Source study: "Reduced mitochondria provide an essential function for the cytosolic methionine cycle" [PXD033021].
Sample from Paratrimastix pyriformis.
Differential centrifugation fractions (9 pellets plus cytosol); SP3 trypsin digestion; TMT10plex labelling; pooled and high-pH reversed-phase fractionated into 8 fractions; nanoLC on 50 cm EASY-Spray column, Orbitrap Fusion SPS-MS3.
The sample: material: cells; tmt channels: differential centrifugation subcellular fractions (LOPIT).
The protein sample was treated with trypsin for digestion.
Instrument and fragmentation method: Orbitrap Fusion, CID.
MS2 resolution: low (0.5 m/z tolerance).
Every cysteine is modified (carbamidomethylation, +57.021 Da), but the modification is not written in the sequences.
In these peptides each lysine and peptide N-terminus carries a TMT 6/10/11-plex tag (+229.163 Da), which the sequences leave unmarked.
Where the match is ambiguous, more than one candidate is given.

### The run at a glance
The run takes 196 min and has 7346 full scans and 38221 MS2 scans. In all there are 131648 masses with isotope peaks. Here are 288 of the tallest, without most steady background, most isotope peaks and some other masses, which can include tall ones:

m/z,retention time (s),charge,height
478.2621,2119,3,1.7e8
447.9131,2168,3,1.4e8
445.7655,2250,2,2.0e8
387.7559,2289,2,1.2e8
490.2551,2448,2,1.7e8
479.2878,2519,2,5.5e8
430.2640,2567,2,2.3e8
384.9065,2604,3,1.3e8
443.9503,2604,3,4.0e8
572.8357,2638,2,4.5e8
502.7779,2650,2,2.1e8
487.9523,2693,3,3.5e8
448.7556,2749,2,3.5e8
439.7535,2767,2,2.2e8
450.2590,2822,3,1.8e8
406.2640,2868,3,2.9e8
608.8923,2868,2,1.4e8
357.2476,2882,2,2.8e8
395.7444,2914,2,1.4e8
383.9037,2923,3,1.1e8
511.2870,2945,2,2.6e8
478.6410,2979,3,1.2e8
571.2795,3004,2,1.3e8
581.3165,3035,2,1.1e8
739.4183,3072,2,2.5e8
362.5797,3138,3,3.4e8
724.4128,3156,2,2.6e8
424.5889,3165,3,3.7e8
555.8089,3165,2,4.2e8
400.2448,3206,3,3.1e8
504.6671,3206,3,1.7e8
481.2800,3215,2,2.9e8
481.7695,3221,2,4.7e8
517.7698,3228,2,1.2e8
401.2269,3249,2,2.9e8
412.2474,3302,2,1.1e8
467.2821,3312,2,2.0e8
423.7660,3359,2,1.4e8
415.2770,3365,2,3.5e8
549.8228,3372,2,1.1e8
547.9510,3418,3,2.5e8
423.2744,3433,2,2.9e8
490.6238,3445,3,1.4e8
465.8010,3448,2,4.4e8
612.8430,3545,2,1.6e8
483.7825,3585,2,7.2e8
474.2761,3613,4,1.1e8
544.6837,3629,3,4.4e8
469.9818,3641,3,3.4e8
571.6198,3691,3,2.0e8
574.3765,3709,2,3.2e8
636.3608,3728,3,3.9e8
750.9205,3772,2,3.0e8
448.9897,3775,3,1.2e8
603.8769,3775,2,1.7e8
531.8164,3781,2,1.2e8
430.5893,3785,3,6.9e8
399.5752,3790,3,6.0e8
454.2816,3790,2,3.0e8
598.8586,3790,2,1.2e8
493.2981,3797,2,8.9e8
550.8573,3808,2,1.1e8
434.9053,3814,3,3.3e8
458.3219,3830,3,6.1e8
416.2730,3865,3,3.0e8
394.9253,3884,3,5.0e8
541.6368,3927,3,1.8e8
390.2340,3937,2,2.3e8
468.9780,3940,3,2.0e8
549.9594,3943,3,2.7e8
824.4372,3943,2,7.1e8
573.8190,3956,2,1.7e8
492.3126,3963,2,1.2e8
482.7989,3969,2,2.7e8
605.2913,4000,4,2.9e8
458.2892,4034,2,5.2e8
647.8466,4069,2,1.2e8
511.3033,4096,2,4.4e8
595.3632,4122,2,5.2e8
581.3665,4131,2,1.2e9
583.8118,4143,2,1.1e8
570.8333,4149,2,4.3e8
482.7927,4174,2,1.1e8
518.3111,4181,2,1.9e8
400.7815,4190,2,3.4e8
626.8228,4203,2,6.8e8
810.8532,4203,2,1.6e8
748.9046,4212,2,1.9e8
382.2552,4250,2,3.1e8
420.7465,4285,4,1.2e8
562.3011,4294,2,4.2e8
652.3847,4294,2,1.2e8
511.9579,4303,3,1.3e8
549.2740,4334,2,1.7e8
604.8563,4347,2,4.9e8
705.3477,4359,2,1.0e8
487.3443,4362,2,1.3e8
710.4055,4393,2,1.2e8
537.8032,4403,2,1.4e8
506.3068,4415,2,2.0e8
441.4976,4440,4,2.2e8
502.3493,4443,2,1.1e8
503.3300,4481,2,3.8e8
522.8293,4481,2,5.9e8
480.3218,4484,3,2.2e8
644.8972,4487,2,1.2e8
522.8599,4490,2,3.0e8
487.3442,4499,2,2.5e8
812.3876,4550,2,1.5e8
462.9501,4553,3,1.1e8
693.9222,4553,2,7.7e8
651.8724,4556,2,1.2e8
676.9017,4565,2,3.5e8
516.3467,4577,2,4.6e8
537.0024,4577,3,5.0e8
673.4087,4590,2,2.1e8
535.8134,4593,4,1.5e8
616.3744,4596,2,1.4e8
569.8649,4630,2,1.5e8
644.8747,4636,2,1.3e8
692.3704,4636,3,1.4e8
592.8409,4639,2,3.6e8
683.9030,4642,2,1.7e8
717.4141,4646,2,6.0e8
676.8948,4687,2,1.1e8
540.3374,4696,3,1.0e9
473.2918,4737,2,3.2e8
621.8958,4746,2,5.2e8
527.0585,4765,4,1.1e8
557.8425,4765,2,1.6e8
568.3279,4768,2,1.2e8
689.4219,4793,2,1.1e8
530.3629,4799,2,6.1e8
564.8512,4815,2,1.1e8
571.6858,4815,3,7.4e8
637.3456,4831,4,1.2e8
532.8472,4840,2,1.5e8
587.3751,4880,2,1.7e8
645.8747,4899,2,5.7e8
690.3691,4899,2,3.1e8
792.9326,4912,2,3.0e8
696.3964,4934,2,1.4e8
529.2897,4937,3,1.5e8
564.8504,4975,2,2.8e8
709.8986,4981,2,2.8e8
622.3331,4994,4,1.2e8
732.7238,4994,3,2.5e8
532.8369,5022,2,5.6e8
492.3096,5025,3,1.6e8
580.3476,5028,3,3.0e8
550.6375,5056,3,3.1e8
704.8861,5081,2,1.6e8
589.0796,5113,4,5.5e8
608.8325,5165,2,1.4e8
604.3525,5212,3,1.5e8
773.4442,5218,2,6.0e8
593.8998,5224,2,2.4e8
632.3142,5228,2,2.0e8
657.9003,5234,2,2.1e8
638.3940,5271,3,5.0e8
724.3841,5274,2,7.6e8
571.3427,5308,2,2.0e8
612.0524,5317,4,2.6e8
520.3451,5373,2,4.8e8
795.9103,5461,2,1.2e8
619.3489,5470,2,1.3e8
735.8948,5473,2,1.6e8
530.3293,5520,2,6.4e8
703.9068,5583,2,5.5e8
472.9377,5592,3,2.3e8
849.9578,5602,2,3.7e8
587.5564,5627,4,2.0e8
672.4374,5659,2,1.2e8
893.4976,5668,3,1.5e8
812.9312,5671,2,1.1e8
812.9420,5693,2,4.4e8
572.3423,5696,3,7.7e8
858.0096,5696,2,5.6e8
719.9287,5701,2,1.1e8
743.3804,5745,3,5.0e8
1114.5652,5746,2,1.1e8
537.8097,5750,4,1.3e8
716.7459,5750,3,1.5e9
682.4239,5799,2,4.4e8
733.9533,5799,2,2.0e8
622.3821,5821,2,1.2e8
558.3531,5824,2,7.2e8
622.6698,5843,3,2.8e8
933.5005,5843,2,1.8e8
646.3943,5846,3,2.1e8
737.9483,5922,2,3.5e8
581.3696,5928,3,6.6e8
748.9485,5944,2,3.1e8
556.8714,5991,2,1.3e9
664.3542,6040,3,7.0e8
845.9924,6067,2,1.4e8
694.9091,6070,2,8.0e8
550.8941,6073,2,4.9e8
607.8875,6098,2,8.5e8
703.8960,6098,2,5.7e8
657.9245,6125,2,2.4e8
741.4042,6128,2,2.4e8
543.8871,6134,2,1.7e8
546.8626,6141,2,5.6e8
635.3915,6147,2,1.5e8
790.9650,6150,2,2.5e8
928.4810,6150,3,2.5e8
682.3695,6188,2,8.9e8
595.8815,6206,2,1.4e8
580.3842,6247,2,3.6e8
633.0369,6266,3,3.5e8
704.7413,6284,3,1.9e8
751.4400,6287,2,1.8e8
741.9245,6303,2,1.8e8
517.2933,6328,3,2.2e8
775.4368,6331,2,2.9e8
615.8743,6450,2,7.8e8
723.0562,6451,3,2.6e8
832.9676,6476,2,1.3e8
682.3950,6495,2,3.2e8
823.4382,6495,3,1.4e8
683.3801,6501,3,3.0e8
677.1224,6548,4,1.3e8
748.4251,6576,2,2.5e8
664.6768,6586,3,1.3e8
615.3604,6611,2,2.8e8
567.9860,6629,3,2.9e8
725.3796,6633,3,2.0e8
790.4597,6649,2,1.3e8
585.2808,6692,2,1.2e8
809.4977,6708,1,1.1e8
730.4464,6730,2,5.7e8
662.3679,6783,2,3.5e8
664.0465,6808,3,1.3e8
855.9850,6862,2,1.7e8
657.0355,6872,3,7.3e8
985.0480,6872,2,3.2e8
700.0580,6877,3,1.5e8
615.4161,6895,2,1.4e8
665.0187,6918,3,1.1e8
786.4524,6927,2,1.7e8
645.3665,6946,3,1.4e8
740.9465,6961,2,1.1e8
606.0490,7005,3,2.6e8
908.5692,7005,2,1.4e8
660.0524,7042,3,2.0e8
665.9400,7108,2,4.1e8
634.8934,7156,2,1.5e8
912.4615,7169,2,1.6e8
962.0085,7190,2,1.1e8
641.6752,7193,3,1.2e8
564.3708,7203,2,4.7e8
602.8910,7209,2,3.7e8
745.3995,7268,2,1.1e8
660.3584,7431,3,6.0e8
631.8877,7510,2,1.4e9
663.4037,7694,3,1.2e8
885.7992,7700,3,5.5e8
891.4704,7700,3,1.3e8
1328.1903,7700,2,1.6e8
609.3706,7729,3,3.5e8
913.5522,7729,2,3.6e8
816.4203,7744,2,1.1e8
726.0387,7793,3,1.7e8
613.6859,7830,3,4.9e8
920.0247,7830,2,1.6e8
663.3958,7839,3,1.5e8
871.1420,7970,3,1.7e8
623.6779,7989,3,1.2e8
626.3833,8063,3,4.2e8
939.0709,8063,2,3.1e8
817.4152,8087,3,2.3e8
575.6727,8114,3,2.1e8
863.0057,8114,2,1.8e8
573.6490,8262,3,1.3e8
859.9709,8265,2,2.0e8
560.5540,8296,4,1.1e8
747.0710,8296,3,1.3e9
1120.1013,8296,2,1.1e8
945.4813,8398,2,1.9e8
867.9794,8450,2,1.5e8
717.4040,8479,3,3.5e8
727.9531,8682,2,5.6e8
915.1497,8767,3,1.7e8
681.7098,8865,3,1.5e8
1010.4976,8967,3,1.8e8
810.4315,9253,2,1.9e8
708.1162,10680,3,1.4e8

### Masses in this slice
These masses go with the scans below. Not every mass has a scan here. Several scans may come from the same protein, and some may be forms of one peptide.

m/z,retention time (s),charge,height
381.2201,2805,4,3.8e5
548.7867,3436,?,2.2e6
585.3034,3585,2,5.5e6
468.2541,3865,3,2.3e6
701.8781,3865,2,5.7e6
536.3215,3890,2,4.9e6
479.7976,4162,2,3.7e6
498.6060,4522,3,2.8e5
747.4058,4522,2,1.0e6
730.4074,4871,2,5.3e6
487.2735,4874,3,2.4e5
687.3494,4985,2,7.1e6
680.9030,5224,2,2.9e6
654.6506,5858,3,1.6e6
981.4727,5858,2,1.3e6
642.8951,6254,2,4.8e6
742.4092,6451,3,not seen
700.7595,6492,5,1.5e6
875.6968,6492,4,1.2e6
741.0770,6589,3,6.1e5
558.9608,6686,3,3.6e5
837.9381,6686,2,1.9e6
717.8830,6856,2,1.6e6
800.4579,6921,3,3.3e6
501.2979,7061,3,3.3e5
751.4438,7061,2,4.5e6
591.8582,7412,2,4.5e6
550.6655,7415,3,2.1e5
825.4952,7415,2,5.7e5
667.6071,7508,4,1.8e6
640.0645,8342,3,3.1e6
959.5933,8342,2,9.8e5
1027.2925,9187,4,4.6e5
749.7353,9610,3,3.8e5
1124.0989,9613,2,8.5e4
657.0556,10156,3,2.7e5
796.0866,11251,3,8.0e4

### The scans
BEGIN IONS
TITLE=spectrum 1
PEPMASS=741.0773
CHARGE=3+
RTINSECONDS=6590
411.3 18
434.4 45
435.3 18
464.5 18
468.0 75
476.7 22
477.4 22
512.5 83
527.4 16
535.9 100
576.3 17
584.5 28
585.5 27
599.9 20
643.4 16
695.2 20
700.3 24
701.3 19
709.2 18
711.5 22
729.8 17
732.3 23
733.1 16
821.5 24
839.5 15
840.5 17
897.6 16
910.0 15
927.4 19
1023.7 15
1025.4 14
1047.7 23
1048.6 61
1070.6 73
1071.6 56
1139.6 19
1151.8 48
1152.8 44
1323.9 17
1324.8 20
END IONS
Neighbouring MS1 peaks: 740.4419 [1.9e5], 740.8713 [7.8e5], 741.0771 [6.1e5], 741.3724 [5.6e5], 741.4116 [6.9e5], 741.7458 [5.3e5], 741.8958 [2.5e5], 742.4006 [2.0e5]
Ion assignments: 643.4 y7, 700.3 y8 +G, 1070.6 y12, 535.9 y12++, 599.9 y13++ +Q, 584.5 b3 +IQL, 839.5 b6 +PAS, 1023.7 b8 +LA, 512.5 b8++, 1151.8 b9 +Q, 910.0 b17++, 821.5 b6-H2O, 1071.6 y12 isotope, 1152.8 b9 isotope
Peptide: IQLPASLAQPSGEGPAATAGR (confidence 90%)

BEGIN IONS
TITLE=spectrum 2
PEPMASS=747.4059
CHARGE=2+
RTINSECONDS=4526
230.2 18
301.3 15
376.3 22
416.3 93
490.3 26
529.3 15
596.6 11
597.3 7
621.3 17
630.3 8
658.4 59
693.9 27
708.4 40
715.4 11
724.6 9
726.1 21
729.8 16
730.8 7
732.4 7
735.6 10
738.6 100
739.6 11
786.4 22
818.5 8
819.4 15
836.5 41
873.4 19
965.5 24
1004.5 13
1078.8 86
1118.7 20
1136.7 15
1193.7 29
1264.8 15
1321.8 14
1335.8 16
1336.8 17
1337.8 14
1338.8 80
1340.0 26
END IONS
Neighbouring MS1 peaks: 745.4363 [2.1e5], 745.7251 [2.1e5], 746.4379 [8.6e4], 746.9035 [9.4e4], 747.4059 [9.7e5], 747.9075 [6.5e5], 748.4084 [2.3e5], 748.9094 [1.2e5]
Ion assignments: 376.3 y1 +K, 490.3 y2 +N, 621.3 y3 +M, 708.4 y4 +S, 836.5 y5 +Q, 965.5 y6 +E, 1078.8 y7 +L, 1193.7 y8 +D, 597.3 y8++, 301.3 b1 +A, 416.3 b2 +D, 529.3 b3 +L, 658.4 b4 +E, 786.4 b5 +Q, 873.4 b6 +S, 1004.5 b7 +M, 1118.7 b8 +N, 818.5 y5-H2O, 819.4 y5-NH3, 630.3 a4, 738.6 prec-H2O++
Peptide: ADLEQSMNK (confidence 99%)

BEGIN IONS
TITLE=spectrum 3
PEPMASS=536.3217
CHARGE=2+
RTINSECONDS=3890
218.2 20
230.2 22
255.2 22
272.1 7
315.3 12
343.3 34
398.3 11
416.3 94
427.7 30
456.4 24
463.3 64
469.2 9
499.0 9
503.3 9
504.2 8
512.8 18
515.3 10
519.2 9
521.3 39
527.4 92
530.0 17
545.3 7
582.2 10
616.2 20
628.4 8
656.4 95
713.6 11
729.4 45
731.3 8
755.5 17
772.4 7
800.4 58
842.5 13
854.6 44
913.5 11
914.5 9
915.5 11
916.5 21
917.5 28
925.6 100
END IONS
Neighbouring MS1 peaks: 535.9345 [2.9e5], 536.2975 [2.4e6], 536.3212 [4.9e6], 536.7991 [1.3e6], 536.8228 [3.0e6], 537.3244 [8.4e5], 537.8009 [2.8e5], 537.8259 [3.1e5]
Ion assignments: 272.1 y2 +PR, 416.3 y4 +GS, 545.3 y5 +E, 616.2 y6 +A, 729.4 y7 +L, 343.3 b1 +L, 456.4 b2 +L, 656.4 b4 +AE, 713.6 b5 +G, 800.4 b6 +S, 255.2 y2-NH3, 398.3 y4-H2O, 315.3 a1, 628.4 a4, 772.4 a6
Peptide: LLAEGSPR (confidence 99%)

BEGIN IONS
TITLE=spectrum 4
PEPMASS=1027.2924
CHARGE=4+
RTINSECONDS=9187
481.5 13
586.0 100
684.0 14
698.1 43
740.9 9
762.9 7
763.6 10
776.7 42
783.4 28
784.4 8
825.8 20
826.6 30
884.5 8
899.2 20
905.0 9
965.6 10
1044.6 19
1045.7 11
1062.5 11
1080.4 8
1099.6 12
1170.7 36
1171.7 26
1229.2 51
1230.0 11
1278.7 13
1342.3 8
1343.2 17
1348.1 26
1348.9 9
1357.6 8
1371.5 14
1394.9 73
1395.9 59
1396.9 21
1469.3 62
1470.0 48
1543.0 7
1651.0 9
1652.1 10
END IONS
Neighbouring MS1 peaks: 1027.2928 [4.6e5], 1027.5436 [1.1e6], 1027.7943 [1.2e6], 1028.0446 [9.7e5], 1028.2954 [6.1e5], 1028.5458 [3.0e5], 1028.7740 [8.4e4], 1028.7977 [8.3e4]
Ion assignments: 1394.9 y13, 698.1 y13++, 1080.4 y20++, 1342.3 y26++, 783.4 b6, 884.5 b7 +T, 1099.6 b9 +SQ, 1170.7 b10 +A, 586.0 b10++, 684.0 b12++ +PV, 740.9 b14++ +GG, 776.7 b15++ +A, 1651.0 b16 +V, 1470.0 b28++, 965.6 b19-H2O++, 784.4 b6 isotope, 1171.7 b10 isotope, 1395.9 y13 isotope, 1652.1 b16 isotope
Peptide: GAPQTVTSQAPVGGAVPTVSGLCFTVPEPLAEEAQVGVR (confidence 60%) or other (confidence 40%)

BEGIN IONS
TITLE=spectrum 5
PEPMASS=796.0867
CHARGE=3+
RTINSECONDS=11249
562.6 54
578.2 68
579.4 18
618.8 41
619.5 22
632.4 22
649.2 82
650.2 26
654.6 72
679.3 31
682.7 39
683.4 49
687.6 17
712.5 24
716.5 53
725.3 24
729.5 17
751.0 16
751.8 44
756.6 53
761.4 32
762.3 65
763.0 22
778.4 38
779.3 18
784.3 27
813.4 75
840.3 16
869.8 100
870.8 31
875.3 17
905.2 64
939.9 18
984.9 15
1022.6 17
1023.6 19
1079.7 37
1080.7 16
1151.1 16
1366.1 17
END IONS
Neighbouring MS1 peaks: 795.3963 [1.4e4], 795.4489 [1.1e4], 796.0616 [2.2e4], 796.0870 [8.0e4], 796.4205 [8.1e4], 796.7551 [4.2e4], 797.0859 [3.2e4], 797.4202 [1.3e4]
Ion assignments: 578.2 y4, 649.2 y5 +A, 762.3 y6 +L, 875.3 y7 +I, 1022.6 y8 +F, 1079.7 y9 +G, 632.4 y11++ +LA, 840.3 b5, 618.8 b9++, 654.6 b10++ +A, 682.7 b11++ +G, 756.6 b12++ +F, 813.4 b13++ +I, 869.8 b14++ +L, 905.2 b15++ +A, 984.9 b16++ +C, 725.3 b4 or y13++, 579.4 y4 isotope, 650.2 y5 isotope, 1080.7 y9 isotope
Peptide: VPWIDPDALAGFILACQDR (confidence 99%)

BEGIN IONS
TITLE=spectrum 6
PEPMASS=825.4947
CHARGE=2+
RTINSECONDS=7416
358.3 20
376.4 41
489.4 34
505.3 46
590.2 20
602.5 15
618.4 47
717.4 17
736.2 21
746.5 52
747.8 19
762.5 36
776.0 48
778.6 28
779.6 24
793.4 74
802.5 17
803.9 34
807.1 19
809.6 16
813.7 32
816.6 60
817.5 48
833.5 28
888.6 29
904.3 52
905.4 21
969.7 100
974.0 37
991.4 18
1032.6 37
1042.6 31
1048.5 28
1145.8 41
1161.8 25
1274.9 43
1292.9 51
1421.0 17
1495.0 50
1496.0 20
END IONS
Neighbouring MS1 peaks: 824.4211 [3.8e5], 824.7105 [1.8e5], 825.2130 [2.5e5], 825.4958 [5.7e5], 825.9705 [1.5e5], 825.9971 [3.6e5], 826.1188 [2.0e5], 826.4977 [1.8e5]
Ion assignments: 376.4 y1 +K, 489.4 y2 +L, 602.5 y3 +L, 762.5 y4 +C, 833.5 y5 +A, 1032.6 y7 +QA, 1145.8 y8 +L, 1292.9 y9 +F, 358.3 b1 +Q, 505.3 b2 +F, 618.4 b3 +L, 746.5 b4 +Q, 888.6 b6 +AA, 1048.5 b7 +C, 1161.8 b8 +L, 1274.9 b9 +L, 816.6 prec-H2O++
Peptide: QFLQAACLLK (confidence 99%)

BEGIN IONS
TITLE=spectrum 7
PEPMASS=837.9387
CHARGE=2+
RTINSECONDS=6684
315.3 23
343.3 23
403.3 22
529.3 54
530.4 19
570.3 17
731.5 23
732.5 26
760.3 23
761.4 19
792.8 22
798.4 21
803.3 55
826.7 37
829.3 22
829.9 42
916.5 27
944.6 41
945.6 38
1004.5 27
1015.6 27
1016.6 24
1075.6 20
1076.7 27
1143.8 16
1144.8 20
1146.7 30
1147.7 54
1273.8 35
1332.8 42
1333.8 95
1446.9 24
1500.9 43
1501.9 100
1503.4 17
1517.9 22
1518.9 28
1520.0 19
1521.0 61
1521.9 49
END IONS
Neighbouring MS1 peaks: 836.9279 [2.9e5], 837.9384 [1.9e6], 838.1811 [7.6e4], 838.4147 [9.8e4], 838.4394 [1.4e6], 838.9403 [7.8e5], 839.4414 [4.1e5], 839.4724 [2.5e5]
Ion assignments: 403.3 y3 +LDR, 731.5 y6 +AQE, 1075.6 y9 +CAL, 1146.7 y10 +A, 1332.8 y12 +GE, 343.3 b1 +I, 529.3 b3 +GE, 760.3 b5 +AC, 944.6 b7 +AL, 1015.6 b8 +A, 1143.8 b9 +Q, 1500.9 b12 +ELD, 315.3 a1, 732.5 a5, 829.3 prec-H2O++, 530.4 b3 isotope
Peptide: IGEACALAQELDR (confidence 99%)

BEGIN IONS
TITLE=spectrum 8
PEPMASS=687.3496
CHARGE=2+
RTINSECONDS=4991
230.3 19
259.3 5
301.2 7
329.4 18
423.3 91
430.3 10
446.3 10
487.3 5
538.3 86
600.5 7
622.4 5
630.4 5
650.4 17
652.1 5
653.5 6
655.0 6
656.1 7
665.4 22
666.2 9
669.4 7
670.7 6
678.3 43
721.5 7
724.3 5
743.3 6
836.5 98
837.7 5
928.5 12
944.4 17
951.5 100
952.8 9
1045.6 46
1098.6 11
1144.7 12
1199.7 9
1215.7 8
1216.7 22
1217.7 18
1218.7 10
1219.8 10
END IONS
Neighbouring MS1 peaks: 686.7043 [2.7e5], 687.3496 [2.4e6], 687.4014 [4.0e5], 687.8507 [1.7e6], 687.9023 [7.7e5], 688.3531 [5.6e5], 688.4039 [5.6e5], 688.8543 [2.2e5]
Ion assignments: 423.3 y3 +FTR, 538.3 y4 +D, 653.5 y5 +D, 724.3 y6 +A, 944.4 y8 +GY, 1045.6 y9 +T, 329.4 b1 +V, 430.3 b2 +T, 487.3 b3 +G, 650.4 b4 +Y, 721.5 b5 +A, 836.5 b6 +D, 951.5 b7 +D, 1098.6 b8 +F, 1199.7 b9 +T, 259.3 y2-NH3, 301.2 a1, 622.4 a4, 678.3 prec-H2O++
Peptide: VTGYADDFTR (confidence 99%)

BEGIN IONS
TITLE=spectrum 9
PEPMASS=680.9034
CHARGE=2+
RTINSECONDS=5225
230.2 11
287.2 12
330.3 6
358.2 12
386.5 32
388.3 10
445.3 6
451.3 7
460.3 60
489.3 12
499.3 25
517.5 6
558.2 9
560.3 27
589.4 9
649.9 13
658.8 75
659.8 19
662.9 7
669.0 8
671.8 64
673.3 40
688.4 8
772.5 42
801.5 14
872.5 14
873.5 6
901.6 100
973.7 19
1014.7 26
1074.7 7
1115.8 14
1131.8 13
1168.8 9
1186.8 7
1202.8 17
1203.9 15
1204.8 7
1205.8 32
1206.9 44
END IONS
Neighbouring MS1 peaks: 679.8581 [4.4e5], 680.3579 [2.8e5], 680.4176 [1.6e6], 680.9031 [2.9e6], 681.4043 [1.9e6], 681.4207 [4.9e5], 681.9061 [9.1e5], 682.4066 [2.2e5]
Ion assignments: 460.3 y4, 589.4 y5 +E, 688.4 y6 +V, 801.5 y7 +L, 872.5 y8 +A, 973.7 y9 +T, 1074.7 y10 +T, 287.2 b1 +G, 388.3 b2 +T, 489.3 b3 +T, 560.3 b4 +A, 673.3 b5 +L, 772.5 b6 +V, 901.6 b7 +E, 1014.7 b8 +I, 1115.8 b9 +T, 1186.8 b10 +A, 330.3 y3-NH3, 1168.8 b10-H2O, 671.8 prec-H2O++
Peptide: GTTALVEITAR (confidence 99%)

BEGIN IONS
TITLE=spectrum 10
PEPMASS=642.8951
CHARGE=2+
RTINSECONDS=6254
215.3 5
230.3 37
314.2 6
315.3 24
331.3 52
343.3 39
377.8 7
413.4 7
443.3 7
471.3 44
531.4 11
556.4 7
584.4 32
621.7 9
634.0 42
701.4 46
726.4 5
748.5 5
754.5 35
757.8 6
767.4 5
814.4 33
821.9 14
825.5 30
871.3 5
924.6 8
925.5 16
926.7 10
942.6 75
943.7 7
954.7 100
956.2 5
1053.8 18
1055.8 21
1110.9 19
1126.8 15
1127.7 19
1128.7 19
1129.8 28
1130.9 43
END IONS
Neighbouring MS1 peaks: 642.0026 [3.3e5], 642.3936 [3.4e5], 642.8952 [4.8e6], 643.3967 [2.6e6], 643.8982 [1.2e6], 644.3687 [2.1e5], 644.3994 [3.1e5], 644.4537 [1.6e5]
Ion assignments: 331.3 y3 +VGR, 531.4 y5 +AE, 701.4 y7 +GL, 814.4 y8 +L, 942.6 y9 +Q, 343.3 b1 +I, 471.3 b2 +Q, 584.4 b3 +L, 754.5 b5 +GL, 825.5 b6 +A, 954.7 b7 +E, 1053.8 b8 +V, 1110.9 b9 +G, 215.3 y2-NH3, 314.2 y3-NH3, 924.6 y9-H2O, 925.5 y9-NH3, 315.3 a1, 556.4 a3, 726.4 a5, 634.0 prec-H2O++, 943.7 y9 isotope
Peptide: IQLGLAEVGR (confidence 99%)

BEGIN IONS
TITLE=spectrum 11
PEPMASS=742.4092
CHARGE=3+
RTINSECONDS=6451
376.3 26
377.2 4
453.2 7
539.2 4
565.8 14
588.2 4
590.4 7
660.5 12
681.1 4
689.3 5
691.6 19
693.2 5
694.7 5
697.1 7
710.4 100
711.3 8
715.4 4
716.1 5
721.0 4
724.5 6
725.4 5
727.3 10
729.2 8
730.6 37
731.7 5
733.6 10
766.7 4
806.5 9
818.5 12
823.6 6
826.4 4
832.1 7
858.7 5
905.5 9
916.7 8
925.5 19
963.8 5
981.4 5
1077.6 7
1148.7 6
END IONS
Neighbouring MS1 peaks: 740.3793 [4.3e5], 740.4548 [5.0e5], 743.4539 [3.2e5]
Ion assignments: 376.3 y1 +K, 590.4 y3 +DV, 691.6 y4 +T, 1077.6 y8, 710.4 y12++, 806.5 b5, 905.5 b6 +V, 1148.7 b9 +GSV, 660.5 b11++ +NG, 818.5 b14++ +SQT, 925.5 b16++ +DV, 565.8 b9-H2O++, 916.7 b16-H2O++, 377.2 y1 isotope
Peptide: SFTQIVGSVNGSQTDVK (confidence 99%)

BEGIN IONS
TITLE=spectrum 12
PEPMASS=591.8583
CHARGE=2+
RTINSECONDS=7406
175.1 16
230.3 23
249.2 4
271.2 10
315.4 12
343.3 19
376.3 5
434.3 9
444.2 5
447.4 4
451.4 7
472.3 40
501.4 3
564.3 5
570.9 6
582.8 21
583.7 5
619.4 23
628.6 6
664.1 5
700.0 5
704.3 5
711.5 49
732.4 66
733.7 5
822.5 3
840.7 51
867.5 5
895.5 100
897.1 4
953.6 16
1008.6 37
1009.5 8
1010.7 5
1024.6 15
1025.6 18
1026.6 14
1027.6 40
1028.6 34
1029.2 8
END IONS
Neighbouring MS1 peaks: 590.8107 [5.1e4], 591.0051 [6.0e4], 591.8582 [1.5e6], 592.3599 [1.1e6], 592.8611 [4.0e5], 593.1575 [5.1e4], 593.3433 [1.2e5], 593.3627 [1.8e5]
Ion assignments: 175.1 y1 +R, 451.4 y3 +YI, 564.3 y4 +L, 711.5 y5 +F, 840.7 y6 +E, 343.3 b1 +I, 472.3 b2 +E, 619.4 b3 +F, 732.4 b4 +L, 895.5 b5 +Y, 1008.6 b6 +I, 271.2 y2-NH3, 434.3 y3-NH3, 822.5 y6-H2O, 315.4 a1, 444.2 a2, 867.5 a5, 582.8 prec-H2O++, 1009.5 b6 isotope
Peptide: IEFLYIR (confidence 99%)

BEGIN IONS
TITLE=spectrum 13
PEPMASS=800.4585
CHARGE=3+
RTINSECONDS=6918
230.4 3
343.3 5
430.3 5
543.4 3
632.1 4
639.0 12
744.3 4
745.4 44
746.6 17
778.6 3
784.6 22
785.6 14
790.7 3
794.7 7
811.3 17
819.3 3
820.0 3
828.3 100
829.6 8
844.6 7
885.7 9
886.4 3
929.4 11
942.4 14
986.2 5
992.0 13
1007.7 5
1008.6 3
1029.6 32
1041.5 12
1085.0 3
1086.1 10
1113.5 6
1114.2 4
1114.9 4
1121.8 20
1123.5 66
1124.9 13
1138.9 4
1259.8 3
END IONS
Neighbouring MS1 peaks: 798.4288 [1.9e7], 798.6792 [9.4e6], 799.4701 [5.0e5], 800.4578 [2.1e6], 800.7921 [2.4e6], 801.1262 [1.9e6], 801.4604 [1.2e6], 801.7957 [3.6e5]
Ion assignments: 784.6 y8, 1123.5 y11 +PNQ, 778.6 y14++ +YLR, 828.3 y15++ +V, 929.4 y17++ +SD, 343.3 b1 +L, 430.3 b2 +S, 543.4 b3 +I, 745.4 b5 +SD, 844.6 b6 +V, 1007.7 b7 +Y, 639.0 b9++ +LR, 744.3 b11++ +PN, 942.4 b15++, 992.0 b16++ +V, 1041.5 b17++ +V, 1085.0 b18++ +S, 1113.5 b19++ +G, 1259.8 b9-NH3, 885.7 y16++ or b14++, 794.7 prec-H2O+++, 785.6 y8 isotope
Peptide: LSISDVYLRPNQPGLVVSGR (confidence 99%)

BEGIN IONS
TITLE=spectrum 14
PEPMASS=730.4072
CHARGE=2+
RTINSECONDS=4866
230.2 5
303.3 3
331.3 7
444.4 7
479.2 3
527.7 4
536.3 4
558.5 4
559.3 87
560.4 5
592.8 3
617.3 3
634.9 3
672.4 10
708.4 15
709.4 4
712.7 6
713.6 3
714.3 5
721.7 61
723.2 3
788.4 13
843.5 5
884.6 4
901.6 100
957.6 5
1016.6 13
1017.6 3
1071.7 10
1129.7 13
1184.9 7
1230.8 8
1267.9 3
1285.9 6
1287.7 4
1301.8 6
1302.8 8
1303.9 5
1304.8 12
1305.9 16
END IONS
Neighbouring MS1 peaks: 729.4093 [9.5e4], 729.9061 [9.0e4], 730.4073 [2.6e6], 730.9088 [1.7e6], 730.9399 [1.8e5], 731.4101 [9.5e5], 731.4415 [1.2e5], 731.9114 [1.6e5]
Ion assignments: 617.3 y5, 788.4 y7 +GN, 901.6 y8 +L, 1016.6 y9 +D, 1129.7 y10 +L, 331.3 b1 +T, 444.4 b2 +L, 559.3 b3 +D, 672.4 b4 +L, 843.5 b6 +GN, 957.6 b7 +N, 1071.7 b8 +N, 1184.9 b9 +I, 1285.9 b10 +T, 884.6 y8-NH3, 1267.9 b10-H2O, 303.3 a1, 721.7 prec-H2O++, 560.4 b3 isotope, 1017.6 y9 isotope
Peptide: TLDLGNNNITR (confidence 99%)

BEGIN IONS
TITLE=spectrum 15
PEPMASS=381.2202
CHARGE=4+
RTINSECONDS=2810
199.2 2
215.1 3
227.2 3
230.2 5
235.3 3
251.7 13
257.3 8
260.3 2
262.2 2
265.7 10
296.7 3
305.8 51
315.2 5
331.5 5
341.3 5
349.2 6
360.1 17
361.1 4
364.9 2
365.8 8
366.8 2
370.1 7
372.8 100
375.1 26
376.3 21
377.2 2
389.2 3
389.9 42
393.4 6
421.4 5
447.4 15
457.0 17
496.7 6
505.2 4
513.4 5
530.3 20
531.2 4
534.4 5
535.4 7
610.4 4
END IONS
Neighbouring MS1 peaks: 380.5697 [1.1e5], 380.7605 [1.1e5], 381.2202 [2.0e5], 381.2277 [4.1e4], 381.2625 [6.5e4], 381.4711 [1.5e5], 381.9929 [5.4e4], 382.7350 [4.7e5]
Ion assignments: 513.4 y2 +HK, 257.3 y2++, 610.4 y3 +P, 305.8 y3++, 341.3 y4++ +A, 389.9 y5++ +P, 447.4 y6++ +D, 393.4 b1 +Y, 530.3 b2 +H, 265.7 b2++, 372.8 b4++ +VD, 457.0 b6++ +PA, 531.2 b2 isotope
Peptide: YHVDPAPHK (confidence 99%)

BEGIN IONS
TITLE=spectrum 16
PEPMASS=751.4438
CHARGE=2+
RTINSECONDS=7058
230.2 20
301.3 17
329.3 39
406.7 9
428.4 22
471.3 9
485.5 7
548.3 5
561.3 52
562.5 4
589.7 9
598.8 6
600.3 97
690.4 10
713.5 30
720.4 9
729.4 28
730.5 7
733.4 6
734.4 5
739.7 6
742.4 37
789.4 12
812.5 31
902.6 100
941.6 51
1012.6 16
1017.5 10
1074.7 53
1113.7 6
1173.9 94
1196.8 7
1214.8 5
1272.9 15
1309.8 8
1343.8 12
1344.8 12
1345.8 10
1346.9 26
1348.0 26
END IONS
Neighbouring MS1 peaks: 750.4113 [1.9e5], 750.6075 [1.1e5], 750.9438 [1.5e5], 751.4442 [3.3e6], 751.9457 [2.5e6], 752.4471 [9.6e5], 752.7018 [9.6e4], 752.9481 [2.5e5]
Ion assignments: 561.3 y5, 690.4 y6 +E, 789.4 y7 +V, 902.6 y8 +L, 1017.5 y9 +D, 1074.7 y10 +G, 1173.9 y11 +V, 329.3 b1 +V, 428.4 b2 +V, 485.5 b3 +G, 600.3 b4 +D, 713.5 b5 +L, 812.5 b6 +V, 941.6 b7 +E, 1012.6 b8 +A, 1113.7 b9 +T, 1214.8 b10 +T, 1196.8 b10-H2O, 1309.8 b11-H2O, 301.3 a1, 742.4 prec-H2O++
Peptide: VVGDLVEATTLR (confidence 99%)

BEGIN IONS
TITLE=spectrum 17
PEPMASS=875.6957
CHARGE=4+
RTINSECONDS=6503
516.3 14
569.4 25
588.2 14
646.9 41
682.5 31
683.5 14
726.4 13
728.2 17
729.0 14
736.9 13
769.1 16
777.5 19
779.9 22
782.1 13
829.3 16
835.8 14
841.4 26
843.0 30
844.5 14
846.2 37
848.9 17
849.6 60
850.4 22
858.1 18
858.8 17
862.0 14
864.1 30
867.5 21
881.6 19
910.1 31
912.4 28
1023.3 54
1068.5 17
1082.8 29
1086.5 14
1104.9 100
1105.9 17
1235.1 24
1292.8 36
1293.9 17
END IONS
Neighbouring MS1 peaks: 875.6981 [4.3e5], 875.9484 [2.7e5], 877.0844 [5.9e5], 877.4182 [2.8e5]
Ion assignments: 726.4 y6, 841.4 y7 +D, 912.4 y8 +A, 1082.8 y10 +GL, 1292.8 y12 +PL, 646.9 y12++, 569.4 b8++, 846.2 b13++, 910.1 b15++ +AG, 1023.3 b17++ +PE, 682.5 b17+++, 1104.9 b18++ +Y, 736.9 b18+++, 1293.9 y12 isotope
Peptide: VDRDDVAHPVEEVAGPEYPLGLADVDHSLR (confidence 90%)

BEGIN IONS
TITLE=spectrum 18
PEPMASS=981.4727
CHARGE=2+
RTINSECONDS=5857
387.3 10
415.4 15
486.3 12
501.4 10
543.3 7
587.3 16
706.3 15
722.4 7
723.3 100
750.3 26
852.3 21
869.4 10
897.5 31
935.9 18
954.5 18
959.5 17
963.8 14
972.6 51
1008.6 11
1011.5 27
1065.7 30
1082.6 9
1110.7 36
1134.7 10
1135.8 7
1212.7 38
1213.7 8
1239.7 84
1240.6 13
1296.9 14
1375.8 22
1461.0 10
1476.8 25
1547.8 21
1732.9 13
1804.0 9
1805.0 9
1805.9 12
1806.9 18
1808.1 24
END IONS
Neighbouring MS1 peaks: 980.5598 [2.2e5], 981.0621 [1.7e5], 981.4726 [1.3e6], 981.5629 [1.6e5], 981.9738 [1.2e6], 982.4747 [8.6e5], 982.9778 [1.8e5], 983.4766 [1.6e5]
Ion assignments: 723.3 y6, 852.3 y7 +E, 1008.6 y9 +GV, 1065.7 y10 +G, 1212.7 y11 +F, 1476.8 y13 +TY, 1547.8 y14 +A, 415.4 b2 +GQ, 486.3 b3 +A, 587.3 b4 +T, 750.3 b5 +Y, 897.5 b6 +F, 954.5 b7 +G, 1011.5 b8 +G, 1110.7 b9 +V, 1239.7 b10 +E, 1296.9 b11 +G, 706.3 y6-NH3, 387.3 a2, 722.4 a5, 869.4 a6, 1082.6 a9, 1375.8 y12 or b12-H2O, 972.6 prec-H2O++, 1213.7 y11 isotope, 1240.6 b10 isotope
Peptide: GQATYFGGVEGPSCFR (confidence 99%)

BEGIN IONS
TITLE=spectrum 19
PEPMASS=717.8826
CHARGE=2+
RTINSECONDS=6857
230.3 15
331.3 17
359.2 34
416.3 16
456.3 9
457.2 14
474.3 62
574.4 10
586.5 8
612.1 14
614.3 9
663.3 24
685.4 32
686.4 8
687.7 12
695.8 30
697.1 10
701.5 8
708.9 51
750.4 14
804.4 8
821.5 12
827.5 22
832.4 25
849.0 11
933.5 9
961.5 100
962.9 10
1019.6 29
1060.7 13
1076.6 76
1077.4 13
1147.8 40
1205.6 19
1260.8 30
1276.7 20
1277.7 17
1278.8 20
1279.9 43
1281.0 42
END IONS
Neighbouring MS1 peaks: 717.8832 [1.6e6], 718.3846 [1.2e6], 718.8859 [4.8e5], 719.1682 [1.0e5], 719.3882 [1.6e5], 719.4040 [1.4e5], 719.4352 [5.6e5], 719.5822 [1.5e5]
Ion assignments: 474.3 y3 +WLR, 750.4 y5 +FE, 821.5 y6 +A, 1019.6 y8 +PT, 1076.6 y9 +G, 359.2 b1 +E, 416.3 b2 +G, 614.3 b4 +PT, 685.4 b5 +A, 832.4 b6 +F, 961.5 b7 +E, 1147.8 b8 +W, 1260.8 b9 +L, 456.3 y3-H2O, 457.2 y3-NH3, 331.3 a1, 708.9 prec-H2O++, 686.4 b5 isotope, 1077.4 y9 isotope
Peptide: EGPTAFEWLR (confidence 99%)

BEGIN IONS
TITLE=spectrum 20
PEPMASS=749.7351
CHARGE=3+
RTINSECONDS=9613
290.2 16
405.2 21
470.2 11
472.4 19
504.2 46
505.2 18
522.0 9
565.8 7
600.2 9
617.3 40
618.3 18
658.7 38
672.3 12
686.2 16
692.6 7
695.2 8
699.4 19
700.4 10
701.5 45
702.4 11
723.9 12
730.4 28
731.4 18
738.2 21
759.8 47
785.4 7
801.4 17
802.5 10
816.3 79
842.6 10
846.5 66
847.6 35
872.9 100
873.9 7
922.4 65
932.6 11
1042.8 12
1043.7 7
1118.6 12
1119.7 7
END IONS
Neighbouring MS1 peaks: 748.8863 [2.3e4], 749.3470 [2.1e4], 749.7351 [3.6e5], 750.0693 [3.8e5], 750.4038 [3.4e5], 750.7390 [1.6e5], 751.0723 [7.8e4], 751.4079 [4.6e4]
Ion assignments: 290.2 y2 +DR, 405.2 y3 +D, 504.2 y4 +V, 617.3 y5 +I, 730.4 y6 +L, 801.4 y7 +A, 932.6 y8 +M, 1118.6 y10 +GE, 701.5 y13++ +PVS, 699.4 b5, 846.5 b6 +F, 472.4 b7++ +P, 1042.8 b8 +V, 565.8 b9++ +S, 658.7 b11++ +GE, 723.9 b12++ +M, 759.8 b13++ +A, 816.3 b14++ +L, 872.9 b15++ +I, 922.4 b16++ +V, 692.6 y13-H2O++, 600.2 b4 or y5-NH3, 505.2 y4 isotope, 618.3 y5 isotope, 700.4 b5 isotope, 802.5 y7 isotope, 847.6 b6 isotope, 1043.7 b8 isotope, 1119.7 y10 isotope
Peptide: AIADVFPVSGEMALIVDDR (confidence 99%)

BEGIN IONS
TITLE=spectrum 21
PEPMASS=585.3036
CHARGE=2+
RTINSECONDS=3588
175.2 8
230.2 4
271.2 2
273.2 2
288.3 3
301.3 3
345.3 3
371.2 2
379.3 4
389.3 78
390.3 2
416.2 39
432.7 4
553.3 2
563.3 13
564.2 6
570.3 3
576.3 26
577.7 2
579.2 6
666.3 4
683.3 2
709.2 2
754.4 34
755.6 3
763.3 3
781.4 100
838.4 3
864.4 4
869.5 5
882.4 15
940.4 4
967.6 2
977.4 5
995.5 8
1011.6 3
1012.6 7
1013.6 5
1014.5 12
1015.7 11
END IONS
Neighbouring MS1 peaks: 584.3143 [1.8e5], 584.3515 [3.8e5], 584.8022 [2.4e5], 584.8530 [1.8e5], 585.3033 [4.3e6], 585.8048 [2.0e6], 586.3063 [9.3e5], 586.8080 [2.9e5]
Ion assignments: 175.2 y1 +R, 288.3 y2 +L, 389.3 y3 +T, 754.4 y6 +YSD, 869.5 y7 +D, 301.3 b1 +A, 416.2 b2 +D, 579.2 b3 +Y, 666.3 b4 +S, 781.4 b5 +D, 882.4 b6 +T, 995.5 b7 +L, 271.2 y2-NH3, 371.2 y3-H2O, 763.3 b5-H2O, 864.4 b6-H2O, 977.4 b7-H2O, 273.2 a1, 967.6 a7, 576.3 prec-H2O++, 390.3 y3 isotope
Peptide: ADYSDTLR (confidence 99%)

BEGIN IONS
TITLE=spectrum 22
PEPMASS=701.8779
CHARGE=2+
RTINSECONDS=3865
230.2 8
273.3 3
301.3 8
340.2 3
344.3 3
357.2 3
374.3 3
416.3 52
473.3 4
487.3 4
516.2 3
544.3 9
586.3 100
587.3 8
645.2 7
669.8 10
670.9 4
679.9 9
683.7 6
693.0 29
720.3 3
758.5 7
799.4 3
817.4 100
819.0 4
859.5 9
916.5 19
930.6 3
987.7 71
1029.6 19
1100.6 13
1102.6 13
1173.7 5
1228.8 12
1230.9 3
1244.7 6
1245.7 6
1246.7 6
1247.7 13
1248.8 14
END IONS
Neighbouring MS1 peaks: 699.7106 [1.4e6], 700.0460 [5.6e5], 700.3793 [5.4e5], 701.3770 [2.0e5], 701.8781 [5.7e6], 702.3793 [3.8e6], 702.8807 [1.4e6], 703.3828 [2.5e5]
Ion assignments: 374.3 y3 +AQR, 487.3 y4 +L, 586.3 y5 +V, 758.5 y7 +GD, 859.5 y8 +T, 930.6 y9 +A, 987.7 y10 +G, 1102.6 y11 +D, 301.3 b1 +A, 416.3 b2 +D, 473.3 b3 +G, 544.3 b4 +A, 645.2 b5 +T, 817.4 b7 +GD, 916.5 b8 +V, 1029.6 b9 +L, 1100.6 b10 +A, 1228.8 b11 +Q, 357.2 y3-NH3, 799.4 b7-H2O, 273.3 a1, 693.0 prec-H2O++, 587.3 y5 isotope
Peptide: ADGATGDVLAQR (confidence 99%)

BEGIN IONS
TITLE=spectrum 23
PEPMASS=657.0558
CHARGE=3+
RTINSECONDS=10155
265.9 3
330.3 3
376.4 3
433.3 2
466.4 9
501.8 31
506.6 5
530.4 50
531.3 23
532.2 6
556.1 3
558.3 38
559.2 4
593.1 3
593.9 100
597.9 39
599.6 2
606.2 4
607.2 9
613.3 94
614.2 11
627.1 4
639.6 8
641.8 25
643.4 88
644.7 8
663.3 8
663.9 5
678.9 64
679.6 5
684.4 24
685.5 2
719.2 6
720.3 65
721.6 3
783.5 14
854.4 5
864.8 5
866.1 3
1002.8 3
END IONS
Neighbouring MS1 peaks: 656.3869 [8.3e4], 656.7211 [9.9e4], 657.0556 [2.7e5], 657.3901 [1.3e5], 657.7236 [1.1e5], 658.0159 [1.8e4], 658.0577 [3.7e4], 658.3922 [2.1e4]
Ion assignments: 613.3 y5, 684.4 y6 +A, 783.5 y7 +V, 854.4 y8 +A, 466.4 b6++, 501.8 b7++ +A, 558.3 b8++ +L, 593.9 b9++ +A, 643.4 b10++ +V, 678.9 b11++ +A, 614.2 y5 isotope, 685.5 y6 isotope
Peptide: FEAQILALAVAPPLMR (confidence 90%)

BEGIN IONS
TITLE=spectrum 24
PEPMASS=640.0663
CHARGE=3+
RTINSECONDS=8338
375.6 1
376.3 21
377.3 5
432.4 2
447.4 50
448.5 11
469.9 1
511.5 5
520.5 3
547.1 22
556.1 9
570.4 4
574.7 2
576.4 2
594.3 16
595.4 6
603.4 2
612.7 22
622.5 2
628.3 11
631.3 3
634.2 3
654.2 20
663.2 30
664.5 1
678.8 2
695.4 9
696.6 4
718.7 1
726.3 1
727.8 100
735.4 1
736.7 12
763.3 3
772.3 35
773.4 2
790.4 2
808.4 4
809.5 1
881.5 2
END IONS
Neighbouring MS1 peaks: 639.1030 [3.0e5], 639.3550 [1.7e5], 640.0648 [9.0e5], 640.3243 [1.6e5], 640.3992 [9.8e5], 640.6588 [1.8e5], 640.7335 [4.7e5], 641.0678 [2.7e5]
Ion assignments: 376.3 y1 +K, 447.4 y2 +A, 594.3 y3 +F, 695.4 y4 +T, 808.4 y5 +L, 570.4 b4, 881.5 b7 +PTL, 520.5 b9++ +GT, 556.1 b10++ +A, 612.7 b11++ +L, 663.2 b12++ +T, 736.7 b13++ +F, 772.3 b14++ +A, 432.4 b7-H2O++, 511.5 b9-H2O++, 547.1 b10-H2O++, 603.4 b11-H2O++, 727.8 b13-H2O++, 634.2 prec-H2O+++, 377.3 y1 isotope, 448.5 y2 isotope, 595.4 y3 isotope, 696.6 y4 isotope, 809.5 y5 isotope
Peptide: LVGAPTLGTALTFAK (confidence 99%)

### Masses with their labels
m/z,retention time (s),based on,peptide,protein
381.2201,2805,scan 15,YHVDPAPHK,Geranylgeranyl transferase type-2 subunit beta (A0ABQ8UUM8)
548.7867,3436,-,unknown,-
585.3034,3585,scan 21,ADYSDTLR,Microtubule-associated protein (A0ABQ8UT06)
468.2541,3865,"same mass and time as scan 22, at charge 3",ADGATGDVLAQR,Microtubule-associated protein (A0ABQ8UT06)
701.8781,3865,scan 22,ADGATGDVLAQR,Microtubule-associated protein (A0ABQ8UT06)
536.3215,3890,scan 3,LLAEGSPR,Microtubule-associated protein (A0ABQ8UT06)
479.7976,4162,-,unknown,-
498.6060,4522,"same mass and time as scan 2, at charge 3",ADLEQSMNK,Exocyst complex component Sec8 (A0ABQ8UZY6)
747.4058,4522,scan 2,ADLEQSMNK,Exocyst complex component Sec8 (A0ABQ8UZY6)
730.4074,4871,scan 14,TLDLGNNNITR,Microtubule-associated protein (A0ABQ8UT06)
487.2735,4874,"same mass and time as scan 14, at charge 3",TLDLGNNNITR,Microtubule-associated protein (A0ABQ8UT06)
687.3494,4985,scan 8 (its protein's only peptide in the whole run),VTGYADDFTR,Nucleoside diphosphate kinase 7 (A0ABQ8UVA2) (rests on one peptide)
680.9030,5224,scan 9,GTTALVEITAR,Eukaryotic peptide chain release factor GTP-binding subunit ERF3A (A0ABQ8USP8)
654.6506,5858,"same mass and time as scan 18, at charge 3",GQATYFGGVEGPSCFR,Microtubule-associated protein (A0ABQ8UT06)
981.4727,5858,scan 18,GQATYFGGVEGPSCFR,Microtubule-associated protein (A0ABQ8UT06)
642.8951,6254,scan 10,IQLGLAEVGR,Microtubule-associated protein (A0ABQ8UT06)
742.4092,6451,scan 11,SFTQIVGSVNGSQTDVK,Exocyst complex component Sec8 (A0ABQ8UZY6)
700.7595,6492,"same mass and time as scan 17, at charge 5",VDRDDVAHPVEEVAGPEYPLGLADVDHSLR,Microtubule-associated protein (A0ABQ8UT06)
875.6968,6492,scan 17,VDRDDVAHPVEEVAGPEYPLGLADVDHSLR,Microtubule-associated protein (A0ABQ8UT06)
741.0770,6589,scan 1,IQLPASLAQPSGEGPAATAGR,RNA polymerase II subunit A C-terminal domain phosphatase (A0ABQ8U335)
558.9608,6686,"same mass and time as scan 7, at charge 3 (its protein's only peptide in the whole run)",IGEACALAQELDR,Pentatricopeptide repeat domain-containing protein 1 (A0ABQ8UNC0) (rests on one peptide)
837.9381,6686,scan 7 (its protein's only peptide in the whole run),IGEACALAQELDR,Pentatricopeptide repeat domain-containing protein 1 (A0ABQ8UNC0) (rests on one peptide)
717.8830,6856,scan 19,EGPTAFEWLR,Microtubule-associated protein (A0ABQ8UT06)
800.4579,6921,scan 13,LSISDVYLRPNQPGLVVSGR,Eukaryotic peptide chain release factor GTP-binding subunit ERF3A (A0ABQ8USP8)
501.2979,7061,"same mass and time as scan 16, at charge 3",VVGDLVEATTLR,Microtubule-associated protein (A0ABQ8UT06)
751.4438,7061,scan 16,VVGDLVEATTLR,Microtubule-associated protein (A0ABQ8UT06)
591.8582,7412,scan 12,IEFLYIR,Microtubule-associated protein (A0ABQ8UT06)
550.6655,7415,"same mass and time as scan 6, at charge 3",QFLQAACLLK,Exocyst complex component Sec8 (A0ABQ8UZY6)
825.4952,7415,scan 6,QFLQAACLLK,Exocyst complex component Sec8 (A0ABQ8UZY6)
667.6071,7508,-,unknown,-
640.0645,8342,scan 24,LVGAPTLGTALTFAK,Microtubule-associated protein (A0ABQ8UT06)
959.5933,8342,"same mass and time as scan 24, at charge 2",LVGAPTLGTALTFAK,Microtubule-associated protein (A0ABQ8UT06)
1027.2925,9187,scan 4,GAPQTVTSQAPVGGAVPTVSGLCFTVPEPLAEEAQVGVR (uncertain),"Microtubule-associated protein (A0ABQ8UT06), if the peptide is right"
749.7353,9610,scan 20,AIADVFPVSGEMALIVDDR,RNA polymerase II subunit A C-terminal domain phosphatase (A0ABQ8U335)
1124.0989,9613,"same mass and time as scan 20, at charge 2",AIADVFPVSGEMALIVDDR,RNA polymerase II subunit A C-terminal domain phosphatase (A0ABQ8U335)
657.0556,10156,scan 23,FEAQILALAVAPPLMR,Eukaryotic peptide chain release factor GTP-binding subunit ERF3A (A0ABQ8USP8)
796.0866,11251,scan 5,VPWIDPDALAGFILACQDR,Geranylgeranyl transferase type-2 subunit beta (A0ABQ8UUM8)

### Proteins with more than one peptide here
- Scans 1 and 20: 2 peptides of RNA polymerase II subunit A C-terminal domain phosphatase (PAPYR_11774, A0ABQ8U335). These scans cover residues 184-202 and 645-665 of its 991 residues.
- Scans 2, 6 and 11: 3 peptides of Exocyst complex component Sec8 (PAPYR_999, A0ABQ8UZY6). These scans cover residues 166-182, 240-249 and 860-868 of its 1409 residues.
- Scans 3, 10, 12, 14, 16, 17, 18, 19, 21, 22 and 24: 11 peptides of Microtubule-associated protein (PAPYR_2666, A0ABQ8UT06). These scans cover residues 70-76, 94-104, 342-371, 489-500, 516-543, 986-993, 1166-1175, 1198-1207, 1503-1517 and 1631-1638 of its 1735 residues. Scan 4 may belong here too.
- Scans 5 and 15: 2 peptides of Geranylgeranyl transferase type-2 subunit beta (PAPYR_1321, A0ABQ8UUM8). These scans cover residues 242-260 and 311-319 of its 341 residues.
- Scans 9, 13 and 23: 3 peptides of Eukaryotic peptide chain release factor GTP-binding subunit ERF3A (PAPYR_1343, A0ABQ8USP8). These scans cover residues 454-473, 547-562 and 603-613 of its 649 residues.